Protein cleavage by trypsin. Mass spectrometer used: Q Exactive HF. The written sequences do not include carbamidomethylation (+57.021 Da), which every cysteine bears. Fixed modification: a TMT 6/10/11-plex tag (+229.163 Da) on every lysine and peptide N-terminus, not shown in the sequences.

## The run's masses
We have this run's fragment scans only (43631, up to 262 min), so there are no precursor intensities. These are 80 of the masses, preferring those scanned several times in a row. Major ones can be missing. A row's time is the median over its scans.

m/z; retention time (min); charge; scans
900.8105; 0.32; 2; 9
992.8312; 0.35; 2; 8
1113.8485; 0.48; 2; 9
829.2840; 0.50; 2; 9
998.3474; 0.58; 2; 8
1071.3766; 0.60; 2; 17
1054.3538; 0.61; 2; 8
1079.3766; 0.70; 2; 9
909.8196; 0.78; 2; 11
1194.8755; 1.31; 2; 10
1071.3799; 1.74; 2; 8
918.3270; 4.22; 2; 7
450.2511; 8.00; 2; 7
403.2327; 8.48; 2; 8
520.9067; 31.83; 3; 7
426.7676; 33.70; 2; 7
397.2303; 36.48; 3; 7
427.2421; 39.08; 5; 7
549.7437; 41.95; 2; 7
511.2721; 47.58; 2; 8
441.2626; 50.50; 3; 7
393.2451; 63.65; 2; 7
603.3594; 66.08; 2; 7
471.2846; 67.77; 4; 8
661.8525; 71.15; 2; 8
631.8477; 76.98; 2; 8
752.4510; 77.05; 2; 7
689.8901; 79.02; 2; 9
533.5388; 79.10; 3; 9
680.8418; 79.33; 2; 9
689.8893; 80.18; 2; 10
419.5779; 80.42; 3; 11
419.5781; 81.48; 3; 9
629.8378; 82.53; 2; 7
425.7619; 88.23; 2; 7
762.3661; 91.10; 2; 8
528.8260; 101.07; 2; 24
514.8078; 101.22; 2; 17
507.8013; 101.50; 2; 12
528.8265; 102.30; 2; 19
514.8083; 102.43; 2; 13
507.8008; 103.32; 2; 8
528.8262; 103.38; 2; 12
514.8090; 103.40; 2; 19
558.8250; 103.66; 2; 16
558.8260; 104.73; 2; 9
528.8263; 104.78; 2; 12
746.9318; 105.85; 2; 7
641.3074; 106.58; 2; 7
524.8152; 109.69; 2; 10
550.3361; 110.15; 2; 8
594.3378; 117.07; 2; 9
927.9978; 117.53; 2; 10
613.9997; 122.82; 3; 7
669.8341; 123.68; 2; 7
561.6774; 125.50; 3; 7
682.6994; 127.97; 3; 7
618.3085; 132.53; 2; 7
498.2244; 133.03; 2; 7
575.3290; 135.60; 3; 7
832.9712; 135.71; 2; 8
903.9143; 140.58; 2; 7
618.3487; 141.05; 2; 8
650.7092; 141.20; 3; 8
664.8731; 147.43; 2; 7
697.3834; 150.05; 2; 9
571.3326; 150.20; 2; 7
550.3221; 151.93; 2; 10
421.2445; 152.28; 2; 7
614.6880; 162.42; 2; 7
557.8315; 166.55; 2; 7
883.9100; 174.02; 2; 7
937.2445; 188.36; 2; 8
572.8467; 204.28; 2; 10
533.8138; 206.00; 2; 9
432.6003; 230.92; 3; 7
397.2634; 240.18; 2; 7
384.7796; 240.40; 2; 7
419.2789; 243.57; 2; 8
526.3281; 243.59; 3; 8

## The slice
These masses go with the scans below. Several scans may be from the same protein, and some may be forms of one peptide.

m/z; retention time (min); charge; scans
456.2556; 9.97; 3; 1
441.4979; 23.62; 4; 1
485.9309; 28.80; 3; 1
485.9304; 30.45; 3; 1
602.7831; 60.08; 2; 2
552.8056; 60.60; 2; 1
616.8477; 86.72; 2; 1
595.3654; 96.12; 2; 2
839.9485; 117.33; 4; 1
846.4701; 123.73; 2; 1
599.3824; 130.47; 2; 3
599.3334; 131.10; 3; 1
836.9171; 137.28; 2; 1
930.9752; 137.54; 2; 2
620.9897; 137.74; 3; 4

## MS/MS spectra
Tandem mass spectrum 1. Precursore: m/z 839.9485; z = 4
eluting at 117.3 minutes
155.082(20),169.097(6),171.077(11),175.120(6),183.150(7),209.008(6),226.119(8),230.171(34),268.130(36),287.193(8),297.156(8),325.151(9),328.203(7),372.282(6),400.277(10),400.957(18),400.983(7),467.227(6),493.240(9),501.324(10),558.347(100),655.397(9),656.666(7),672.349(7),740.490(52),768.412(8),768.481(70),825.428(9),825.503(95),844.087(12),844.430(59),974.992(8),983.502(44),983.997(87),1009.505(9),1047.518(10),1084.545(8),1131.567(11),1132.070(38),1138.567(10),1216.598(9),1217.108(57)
Candidates, best first:
1) GLTGPIGPP(+15.99)GPAGANGEKGEVGPP(+15.99)GP(+15.99)AGSAGAR, probability 0.10
2) GLTGPIGPP(+15.99)GPAGANGEKGEVGP(+15.99)P(+15.99)GPAGSAGAR, probability 0.10
3) GLTGPIGP(+15.99)P(+15.99)GPAGANGEKGEVGPP(+15.99)GPAGSAGAR, probability 0.05
4) GLTGPIGPP(+15.99)GP(+15.99)AGANGEKGEVGPP(+15.99)GPAGSAGAR, probability 0.05
Localization is not certain.
Annotation for the first candidate:
b4 558.347
b7 825.503
b6 768.481
a6 740.490
int GPP(+15.99) 268.130
whole tag 230.171
b3 501.324
b2 400.277
int GPP(+15.99)G 325.151
b5 655.397
int PP(+15.99)GPAG 493.240
int PAGA 297.156
b1 287.193
int GPA 226.119
y22²⁺ 1084.545
a2 372.282
int P(+15.99)GPAGA 467.227
y1 175.120

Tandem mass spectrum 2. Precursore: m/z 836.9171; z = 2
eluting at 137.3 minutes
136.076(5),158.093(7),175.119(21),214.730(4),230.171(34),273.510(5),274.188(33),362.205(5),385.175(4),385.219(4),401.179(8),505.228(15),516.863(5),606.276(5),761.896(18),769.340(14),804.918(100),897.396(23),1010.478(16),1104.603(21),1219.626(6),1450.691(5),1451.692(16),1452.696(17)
Candidates, best first:
1) CDTYQLIM(+15.99)EVR, probability 0.99
Annotation:
parent-CH4SO²⁺ 804.918
whole tag 230.171
y2 274.188
b5 897.396
y1 175.119
y9-CH4SO 1104.603
b6 1010.478
b2 505.228
b4 769.340
y1-NH3 158.093
y10-CH4SO 1219.626
imm(Y) 136.076
b3 606.276
a1 362.205
y3-H2O 385.219

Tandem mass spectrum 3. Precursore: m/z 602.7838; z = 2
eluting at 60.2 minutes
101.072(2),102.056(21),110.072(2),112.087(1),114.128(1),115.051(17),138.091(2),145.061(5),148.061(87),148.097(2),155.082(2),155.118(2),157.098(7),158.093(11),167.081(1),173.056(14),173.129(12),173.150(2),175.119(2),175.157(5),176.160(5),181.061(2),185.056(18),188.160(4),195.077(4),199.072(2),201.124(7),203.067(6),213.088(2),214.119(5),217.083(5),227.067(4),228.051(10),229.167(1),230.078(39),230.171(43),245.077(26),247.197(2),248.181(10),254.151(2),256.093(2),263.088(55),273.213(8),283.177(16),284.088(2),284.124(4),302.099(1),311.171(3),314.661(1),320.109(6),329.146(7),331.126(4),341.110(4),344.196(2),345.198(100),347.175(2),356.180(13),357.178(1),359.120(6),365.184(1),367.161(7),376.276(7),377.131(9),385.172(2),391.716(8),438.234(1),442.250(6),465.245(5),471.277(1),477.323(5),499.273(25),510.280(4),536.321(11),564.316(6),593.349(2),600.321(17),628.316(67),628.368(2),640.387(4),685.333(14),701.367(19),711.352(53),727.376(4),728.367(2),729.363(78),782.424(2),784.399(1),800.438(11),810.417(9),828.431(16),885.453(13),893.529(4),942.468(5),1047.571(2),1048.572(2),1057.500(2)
Candidates, best first:
1) DPGETVGGDE, probability 0.99
Annotation:
b1 345.198
y1 148.061
b5 729.363
b4 628.316
y2 263.088
b5-H2O 711.352
whole tag 230.171
int GGD 230.078
y2-H2O 245.077
b3 499.273
imm(E) 102.056
a5 701.367
int GG 115.051
a4 600.321
b6 828.431
int GD 173.056
b7 885.453
int TV-CO 173.129
a6 800.438
y4 377.131
b6-H2O 810.417
int TV 201.124
int VG 157.098
int VGGD 329.146
b2 442.250
y3 320.109
y4-H2O 359.120
int GD-CO 145.061
int VGG 214.119
b8 942.468
int PGE 284.124
int PGET 385.172
int PG 155.082
b9 1057.500
y3-H2O 302.099
a3 471.277

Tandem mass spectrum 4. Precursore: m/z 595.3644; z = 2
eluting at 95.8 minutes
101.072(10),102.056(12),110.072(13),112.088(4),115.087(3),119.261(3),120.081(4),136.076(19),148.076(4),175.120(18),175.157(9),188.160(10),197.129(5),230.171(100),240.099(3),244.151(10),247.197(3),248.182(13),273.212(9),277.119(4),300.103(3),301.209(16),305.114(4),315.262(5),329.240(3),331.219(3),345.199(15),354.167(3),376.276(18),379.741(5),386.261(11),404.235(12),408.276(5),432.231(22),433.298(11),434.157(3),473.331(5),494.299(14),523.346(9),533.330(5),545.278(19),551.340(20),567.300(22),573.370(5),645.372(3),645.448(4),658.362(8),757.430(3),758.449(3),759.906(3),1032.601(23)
Candidates, best first:
1) AEDLVGK, probability 0.70
Annotation:
whole tag 230.171
b3 545.278
y1 376.276
b1 301.209
imm(E) 102.056
y2 433.298
a1 273.212
b4 658.362
y4 645.448
b5 757.430

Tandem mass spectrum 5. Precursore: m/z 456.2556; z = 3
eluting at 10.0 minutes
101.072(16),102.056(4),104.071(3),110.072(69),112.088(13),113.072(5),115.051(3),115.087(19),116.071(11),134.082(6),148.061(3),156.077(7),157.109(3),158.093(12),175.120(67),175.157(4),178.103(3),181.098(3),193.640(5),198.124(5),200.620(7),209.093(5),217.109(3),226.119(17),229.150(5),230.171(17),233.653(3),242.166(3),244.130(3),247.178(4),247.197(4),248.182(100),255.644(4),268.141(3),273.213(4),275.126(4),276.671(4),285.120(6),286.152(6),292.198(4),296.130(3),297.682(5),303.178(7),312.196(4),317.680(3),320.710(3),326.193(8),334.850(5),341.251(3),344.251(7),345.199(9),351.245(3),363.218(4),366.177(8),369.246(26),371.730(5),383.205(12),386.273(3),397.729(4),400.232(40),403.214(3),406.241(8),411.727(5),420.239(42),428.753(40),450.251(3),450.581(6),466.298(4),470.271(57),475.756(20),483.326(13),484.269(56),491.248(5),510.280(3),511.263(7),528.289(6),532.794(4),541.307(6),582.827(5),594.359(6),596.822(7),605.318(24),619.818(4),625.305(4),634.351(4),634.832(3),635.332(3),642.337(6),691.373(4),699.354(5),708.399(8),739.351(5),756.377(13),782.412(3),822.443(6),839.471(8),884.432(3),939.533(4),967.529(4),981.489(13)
Candidates, best first:
1) RPQGGNQPQR, probability 0.99
Annotation:
y1 175.120
b7²⁺ 484.269
b6²⁺ 420.239
y3 400.232
b7-NH3²⁺ 475.756
whole tag 230.171
int PQ 226.119
imm(Q) 101.072
y9 981.489
b2 483.326
y7 756.377
imm(R-NH3) 112.088
y1-NH3 158.093
y3-NH3 383.205
b5-NH3 708.399
b4-NH3²⁺ 326.193
b6 839.471
y3²⁺ 200.620
y4-NH3 511.263
b9²⁺ 596.822
y2 303.178
parent-NH3³⁺ 450.581
y2-NH3 286.152
b3-NH3 594.359
b6-NH3 822.443
y5 642.337
y4 528.289
y9²⁺ 491.248
y6 699.354
int PQ-CO 198.124
b3-NH3²⁺ 297.682
y7-NH3 739.351
b1²⁺ 193.640
b6-NH3²⁺ 411.727
b2-NH3 466.298
b8²⁺ 532.794
b7 967.529
a7 939.533
b5²⁺ 363.218
y5-NH3 625.305
y8 884.432
y1-H2O 157.109
b2-NH3²⁺ 233.653
int GG 115.051
b1 386.273
parent-H2O³⁺ 450.251
y4-H2O 510.280
b2²⁺ 242.166

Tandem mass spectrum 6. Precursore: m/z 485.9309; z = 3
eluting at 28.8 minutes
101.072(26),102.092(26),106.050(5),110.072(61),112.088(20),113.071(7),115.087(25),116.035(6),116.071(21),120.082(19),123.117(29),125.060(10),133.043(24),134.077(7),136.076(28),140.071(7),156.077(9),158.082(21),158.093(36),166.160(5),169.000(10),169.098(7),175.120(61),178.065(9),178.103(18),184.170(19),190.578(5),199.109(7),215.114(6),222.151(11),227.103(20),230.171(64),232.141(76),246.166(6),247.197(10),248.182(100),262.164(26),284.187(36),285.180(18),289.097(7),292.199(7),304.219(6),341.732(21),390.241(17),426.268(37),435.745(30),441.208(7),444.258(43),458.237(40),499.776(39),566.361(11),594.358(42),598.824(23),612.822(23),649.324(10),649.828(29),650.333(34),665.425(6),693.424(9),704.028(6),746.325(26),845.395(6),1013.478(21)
Candidates, best first:
1) GRPAVCQPQ(+0.98)GR, probability 0.98
Annotation:
y2 232.141
whole tag 230.171
y1 175.120
b4-NH3 594.358
y4 458.237
b7²⁺ 499.776
b2-NH3 426.268
y1-NH3 158.093
b6²⁺ 435.745
y6 746.325
b3-NH3²⁺ 262.164
imm(Q) 101.072
imm(C(cam)) 133.043
b9²⁺ 612.822
y9 1013.478
imm(R-NH3) 112.088
b2²⁺ 222.151
b5-NH3 693.424
y4-NH3 441.208
y2-NH3 215.114
y7 845.395

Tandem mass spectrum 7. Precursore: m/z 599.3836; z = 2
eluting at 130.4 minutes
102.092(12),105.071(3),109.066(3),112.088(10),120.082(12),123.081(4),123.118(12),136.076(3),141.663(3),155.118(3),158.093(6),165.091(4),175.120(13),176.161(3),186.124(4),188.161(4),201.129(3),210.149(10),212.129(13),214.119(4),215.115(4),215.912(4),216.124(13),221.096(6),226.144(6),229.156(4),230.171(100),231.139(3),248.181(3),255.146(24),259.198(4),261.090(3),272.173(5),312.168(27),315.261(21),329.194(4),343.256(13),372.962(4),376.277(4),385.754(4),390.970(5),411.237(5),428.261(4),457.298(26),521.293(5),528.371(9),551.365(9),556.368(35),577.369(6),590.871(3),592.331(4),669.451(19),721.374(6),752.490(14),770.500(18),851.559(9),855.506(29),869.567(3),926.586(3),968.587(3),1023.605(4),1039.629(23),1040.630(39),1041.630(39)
Candidates, best first:
1) LNVITVGPR, probability 0.99
Annotation:
whole tag 230.171
b3 556.368
y8 855.506
y3-NH3 312.168
b2 457.298
y2-NH3 255.146
a1 315.261
b4 669.451
b5 770.500
b5-H2O 752.490
y1 175.120
b1 343.256
imm(R-NH3) 112.088
a3 528.371
b6-H2O 851.559
y1-NH3 158.093
y2 272.173
y4-NH3 411.237
int NV-CO 186.124
y3 329.194
int NV 214.119
y4 428.261
b6 869.567
b7 926.586
parent-NH3²⁺ 590.871

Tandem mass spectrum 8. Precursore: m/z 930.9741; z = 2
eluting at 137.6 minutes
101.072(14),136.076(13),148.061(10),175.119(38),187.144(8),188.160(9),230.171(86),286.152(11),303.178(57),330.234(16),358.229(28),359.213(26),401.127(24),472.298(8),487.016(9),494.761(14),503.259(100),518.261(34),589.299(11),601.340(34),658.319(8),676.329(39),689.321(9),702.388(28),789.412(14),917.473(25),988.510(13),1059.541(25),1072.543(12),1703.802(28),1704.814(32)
Candidates, best first:
1) QCASLQAAIADAEQR, probability 0.99
Annotation:
y4 503.259
whole tag 230.171
y2 303.178
b4 676.329
y1 175.119
b2 518.261
b1 358.229
b6 917.473
b8 1059.541
a1 330.234
imm(Q) 101.072
b5 789.412
b7 988.510
y10 1072.543
b3 589.299
y2-NH3 286.152
y6 689.321
b4-H2O 658.319

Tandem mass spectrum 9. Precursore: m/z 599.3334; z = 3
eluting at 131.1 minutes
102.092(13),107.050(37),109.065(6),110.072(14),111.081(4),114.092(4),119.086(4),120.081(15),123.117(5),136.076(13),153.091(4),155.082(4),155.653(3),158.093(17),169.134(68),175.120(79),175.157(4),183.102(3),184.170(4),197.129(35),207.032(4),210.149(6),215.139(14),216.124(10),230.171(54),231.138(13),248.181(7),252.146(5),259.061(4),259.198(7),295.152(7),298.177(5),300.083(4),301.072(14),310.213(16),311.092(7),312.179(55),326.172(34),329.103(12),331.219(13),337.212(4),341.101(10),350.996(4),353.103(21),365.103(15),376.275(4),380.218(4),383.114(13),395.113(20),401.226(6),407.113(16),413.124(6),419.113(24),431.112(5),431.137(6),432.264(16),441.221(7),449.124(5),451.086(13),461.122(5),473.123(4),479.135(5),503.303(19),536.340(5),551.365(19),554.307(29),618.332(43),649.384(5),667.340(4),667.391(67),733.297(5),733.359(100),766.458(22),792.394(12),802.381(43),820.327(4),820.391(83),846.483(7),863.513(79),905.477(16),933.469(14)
Candidates, best first:
1) TTADDSLPVLLEHR, probability 0.99
Annotation:
b5 733.359
b6 820.391
y1 175.120
y7 863.513
int PV-CO 169.134
y5 667.391
y2 312.179
whole tag 230.171
b4 618.332
b6-H2O 802.381
int PV 197.129
y4 554.307
y6 766.458
b3 503.303
y1-NH3 158.093
a7 905.477
b2 432.264
int LPV 310.213
imm(H) 110.072
b7 933.469
b1 331.219
a6 792.394
y2-NH3 295.152
y3 441.221
y7-NH3 846.483
int SLP 298.177
y5-H2O 649.384

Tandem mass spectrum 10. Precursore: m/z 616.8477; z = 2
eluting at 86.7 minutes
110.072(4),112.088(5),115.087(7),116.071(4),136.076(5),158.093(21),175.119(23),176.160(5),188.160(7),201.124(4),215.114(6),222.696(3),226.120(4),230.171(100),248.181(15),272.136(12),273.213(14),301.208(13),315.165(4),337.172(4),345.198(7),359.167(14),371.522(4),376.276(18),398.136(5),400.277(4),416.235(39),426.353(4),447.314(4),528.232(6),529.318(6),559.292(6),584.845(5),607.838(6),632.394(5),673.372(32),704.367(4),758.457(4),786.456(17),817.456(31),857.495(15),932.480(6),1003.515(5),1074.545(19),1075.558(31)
Candidates, best first:
1) ADLSGIASGGR, probability 0.99
Annotation:
whole tag 230.171
b2 416.235
b5 673.372
y9 817.456
y1 175.119
y1-NH3 158.093
b6 786.456
b7 857.495
y4-NH3 359.167
a1 273.213
b1 301.208
y3-NH3 272.136
b3 529.318
y2-NH3 215.114
y10 932.480
parent-H2O²⁺ 607.838
imm(R-NH3) 112.088
a6 758.457
int LS 201.124
y8 704.367

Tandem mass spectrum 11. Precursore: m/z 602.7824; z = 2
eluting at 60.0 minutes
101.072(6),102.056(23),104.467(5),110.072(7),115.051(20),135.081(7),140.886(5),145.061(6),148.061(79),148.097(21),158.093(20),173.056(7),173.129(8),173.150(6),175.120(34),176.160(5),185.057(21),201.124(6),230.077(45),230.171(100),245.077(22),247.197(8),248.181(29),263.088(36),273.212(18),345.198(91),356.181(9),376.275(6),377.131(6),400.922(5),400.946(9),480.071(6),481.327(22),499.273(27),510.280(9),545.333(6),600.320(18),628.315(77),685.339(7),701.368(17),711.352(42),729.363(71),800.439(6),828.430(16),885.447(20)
The same precursor as scan 3 and at about the same time. Shared peaks include that scan's b3, b4, b5, b6, b7, y1, y2 and y4.
Candidates, best first:
1) DPGETVGGDE, probability 0.99
Annotation:
whole tag 230.171
b1 345.198
y1 148.061
b4 628.315
b5 729.363
int GGD 230.077
b5-H2O 711.352
y2 263.088
b3 499.273
imm(E) 102.056
y2-H2O 245.077
b7 885.447
int GG 115.051
a4 600.320
a5 701.368
b6 828.430
int TV-CO 173.129
int GD 173.056
int GD-CO 145.061
int TV 201.124
y4 377.131
a6 800.439

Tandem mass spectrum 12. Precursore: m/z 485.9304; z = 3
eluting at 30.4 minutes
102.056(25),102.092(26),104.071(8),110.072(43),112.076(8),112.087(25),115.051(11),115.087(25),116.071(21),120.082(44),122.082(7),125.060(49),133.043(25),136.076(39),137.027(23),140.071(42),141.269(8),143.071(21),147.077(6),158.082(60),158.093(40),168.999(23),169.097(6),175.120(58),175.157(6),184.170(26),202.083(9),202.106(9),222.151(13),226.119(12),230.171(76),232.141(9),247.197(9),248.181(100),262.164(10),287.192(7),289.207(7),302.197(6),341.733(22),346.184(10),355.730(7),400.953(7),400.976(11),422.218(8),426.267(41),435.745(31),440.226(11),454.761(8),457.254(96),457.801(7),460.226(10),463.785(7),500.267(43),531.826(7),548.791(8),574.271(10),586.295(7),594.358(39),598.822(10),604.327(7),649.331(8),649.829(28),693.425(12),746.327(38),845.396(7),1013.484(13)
The same precursor as scan 6, but 2 min later. A modification may sit on another residue here, which would move the fragments between the two sites. Shared peaks include that scan's b2²⁺, b6²⁺, y1, y2, y6, y7 and y9.
Candidates, best first:
1) GRPAVCQ(+0.98)PQGR, probability 0.99
Annotation:
y4 457.254
whole tag 230.171
y1 175.120
b7²⁺ 500.267
b2-NH3 426.267
y1-NH3 158.093
b4-NH3 594.358
y6 746.327
b6²⁺ 435.745
imm(C(cam)) 133.043
imm(R-NH3) 112.087
y9 1013.484
b2²⁺ 222.151
b5-NH3 693.425
y4-NH3 440.226
b3-NH3²⁺ 262.164
y2 232.141
b8²⁺ 548.791
y5 586.295
y7 845.396
b1 287.192
b5²⁺ 355.730

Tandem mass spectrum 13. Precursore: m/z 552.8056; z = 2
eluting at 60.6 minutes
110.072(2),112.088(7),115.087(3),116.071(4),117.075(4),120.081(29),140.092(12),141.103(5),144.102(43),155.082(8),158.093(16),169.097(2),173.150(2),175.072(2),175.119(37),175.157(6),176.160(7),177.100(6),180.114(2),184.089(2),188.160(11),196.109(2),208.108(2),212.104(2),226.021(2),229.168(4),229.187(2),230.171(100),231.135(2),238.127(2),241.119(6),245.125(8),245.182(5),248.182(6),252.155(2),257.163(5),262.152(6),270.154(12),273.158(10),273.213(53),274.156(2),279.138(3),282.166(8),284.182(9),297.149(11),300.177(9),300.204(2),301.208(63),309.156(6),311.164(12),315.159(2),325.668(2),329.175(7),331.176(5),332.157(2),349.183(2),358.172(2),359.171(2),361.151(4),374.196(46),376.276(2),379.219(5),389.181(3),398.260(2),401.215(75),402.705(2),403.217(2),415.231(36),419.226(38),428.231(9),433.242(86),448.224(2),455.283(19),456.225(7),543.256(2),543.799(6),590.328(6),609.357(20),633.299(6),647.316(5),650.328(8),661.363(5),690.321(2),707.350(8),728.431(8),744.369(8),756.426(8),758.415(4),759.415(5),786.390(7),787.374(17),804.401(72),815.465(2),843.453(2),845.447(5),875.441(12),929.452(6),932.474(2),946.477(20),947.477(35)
Candidates, best first:
1) APGPGFSSR, probability 0.99
Annotation:
whole tag 230.171
y8 804.401
b1 301.208
a1 273.213
y1 175.119
imm(F) 120.081
b5 609.357
b3 455.283
y8-NH3 787.374
y1-NH3 158.093
y7 707.350
b6 756.426
a6 728.431
y6 650.328
y2-NH3 245.125
imm(R-NH3) 112.088
y8-H2O 786.390
int PGPGF 456.225
int PGPG 309.156
parent-H2O²⁺ 543.799
y6-NH3 633.299
y2 262.152
y3-H2O 331.176
int PGFS 389.181
int GPGF 359.171
int PGPGFS 543.256
y3-NH3 332.157
y7-NH3 690.321
y8²⁺ 402.705
y6²⁺ 325.668
int GPG 212.104
b7 843.453
y3 349.183
a7 815.465
b2 398.260

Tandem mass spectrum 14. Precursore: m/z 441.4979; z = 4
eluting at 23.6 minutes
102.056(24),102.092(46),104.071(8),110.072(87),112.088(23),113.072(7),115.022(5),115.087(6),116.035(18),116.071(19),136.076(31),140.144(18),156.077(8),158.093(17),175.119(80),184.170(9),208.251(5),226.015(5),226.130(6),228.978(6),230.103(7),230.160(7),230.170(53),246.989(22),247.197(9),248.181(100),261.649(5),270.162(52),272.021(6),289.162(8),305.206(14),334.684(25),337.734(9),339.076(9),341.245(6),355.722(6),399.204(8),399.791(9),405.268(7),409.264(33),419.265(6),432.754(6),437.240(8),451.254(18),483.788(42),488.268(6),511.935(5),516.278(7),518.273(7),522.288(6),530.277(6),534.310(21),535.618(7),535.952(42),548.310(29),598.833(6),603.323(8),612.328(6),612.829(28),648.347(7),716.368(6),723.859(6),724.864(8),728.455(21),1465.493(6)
Candidates, best first:
1) SKYEEEAHRR, probability 0.99
Annotation:
imm(H) 110.072
y1 175.119
whole tag 230.170
y4²⁺ 270.162
b4²⁺ 483.788
imm(Y) 136.076
b5²⁺ 548.310
b6²⁺ 612.829
y5²⁺ 334.684
imm(E) 102.056
imm(R-NH3) 112.088
y3-NH3 451.254
y1-NH3 158.093
b2²⁺ 337.734
y6²⁺ 399.204
parent-NH3⁴⁺ 437.240
b7²⁺ 648.347
y3-NH3²⁺ 226.130
b3²⁺ 419.265
y4-NH3 522.288
y4-NH3²⁺ 261.649

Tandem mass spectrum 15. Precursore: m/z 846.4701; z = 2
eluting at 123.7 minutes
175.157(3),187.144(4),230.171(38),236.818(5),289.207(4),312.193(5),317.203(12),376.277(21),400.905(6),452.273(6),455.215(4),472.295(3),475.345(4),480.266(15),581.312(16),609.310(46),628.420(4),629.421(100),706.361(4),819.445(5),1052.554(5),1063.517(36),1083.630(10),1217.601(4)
Candidates, best first:
1) SYEPLEDPGVK, probability 0.99
Annotation:
y4 629.421
b3 609.310
whole tag 230.171
b7 1063.517
y1 376.277
a3 581.312
b2 480.266
b1 317.203
y8 1083.630
a2 452.273
b5 819.445
b9 1217.601
a1 289.207
y2 475.345
b4 706.361
int PLED 455.215

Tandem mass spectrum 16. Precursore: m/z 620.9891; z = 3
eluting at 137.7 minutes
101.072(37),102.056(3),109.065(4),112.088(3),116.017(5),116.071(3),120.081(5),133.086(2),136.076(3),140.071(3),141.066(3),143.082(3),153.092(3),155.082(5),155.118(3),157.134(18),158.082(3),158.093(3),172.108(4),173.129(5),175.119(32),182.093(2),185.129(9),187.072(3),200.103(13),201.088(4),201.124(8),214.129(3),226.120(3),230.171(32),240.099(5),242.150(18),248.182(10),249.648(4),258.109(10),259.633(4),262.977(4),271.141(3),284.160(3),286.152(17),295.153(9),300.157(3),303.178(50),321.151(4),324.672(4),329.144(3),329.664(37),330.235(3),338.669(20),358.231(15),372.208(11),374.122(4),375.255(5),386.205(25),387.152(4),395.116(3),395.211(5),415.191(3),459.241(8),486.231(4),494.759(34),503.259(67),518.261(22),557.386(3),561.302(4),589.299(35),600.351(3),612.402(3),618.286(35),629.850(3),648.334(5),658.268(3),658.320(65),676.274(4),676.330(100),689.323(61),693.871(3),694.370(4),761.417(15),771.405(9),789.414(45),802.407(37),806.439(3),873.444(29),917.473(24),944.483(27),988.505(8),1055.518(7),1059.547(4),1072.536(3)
The same neutral mass as scan 8, in a different charge state and at about the same time. Shared peaks include that scan's b6, b7, b8, y1, y2, y4, y6 and y10.
Candidates, best first:
1) QCASLQAAIADAEQR, probability 0.99
Annotation:
b4 676.330
y4 503.259
b4-H2O 658.320
y6 689.323
y2 303.178
b5 789.414
y7 802.407
imm(Q) 101.072
b3 589.299
y5 618.286
y1 175.119
whole tag 230.171
y8 873.444
y9 944.483
b6 917.473
b2 518.261
int LQ 242.150
int AI-CO 157.134
y2-NH3 286.152
a5 761.417
b1 358.231
int QA 200.103
int EQ 258.109
b5-H2O 771.405
int AI 185.129
int SL 201.124
b7 988.505
y10-NH3 1055.518
a4 648.334
int SL-CO 173.129
int EQ-H2O 240.099
b8 1059.547
int ADAE 387.152
a3 561.302
y4-NH3 486.231
int AE 201.088
int QA-CO 172.108
a1 330.235
int AEQ 329.144
imm(E) 102.056
y10 1072.536
y3-NH3 415.191
int AA 143.082
int AD 187.072
int QAA 271.141
y1-NH3 158.093
int IAD 300.157
imm(R-NH3) 112.088

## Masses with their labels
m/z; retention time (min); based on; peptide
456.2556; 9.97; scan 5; RPQGGNQPQR
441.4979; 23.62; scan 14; SKYEEEAHRR
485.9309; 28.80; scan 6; GRPAVCQPQ(+0.98)GR
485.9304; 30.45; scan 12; GRPAVCQ(+0.98)PQGR
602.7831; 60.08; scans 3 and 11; DPGETVGGDE
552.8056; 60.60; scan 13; APGPGFSSR
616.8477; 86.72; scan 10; ADLSGIASGGR
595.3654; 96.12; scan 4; AEDLVGK (uncertain)
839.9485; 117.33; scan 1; GLTGPIGPP(+15.99)GPAGANGEKGEVGPP(+15.99)GP(+15.99)AGSAGAR (only a guess)
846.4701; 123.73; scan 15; SYEPLEDPGVK
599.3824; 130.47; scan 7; LNVITVGPR
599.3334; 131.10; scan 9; TTADDSLPVLLEHR
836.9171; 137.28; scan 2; CDTYQLIM(+15.99)EVR
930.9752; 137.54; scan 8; QCASLQAAIADAEQR
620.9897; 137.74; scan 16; QCASLQAAIADAEQR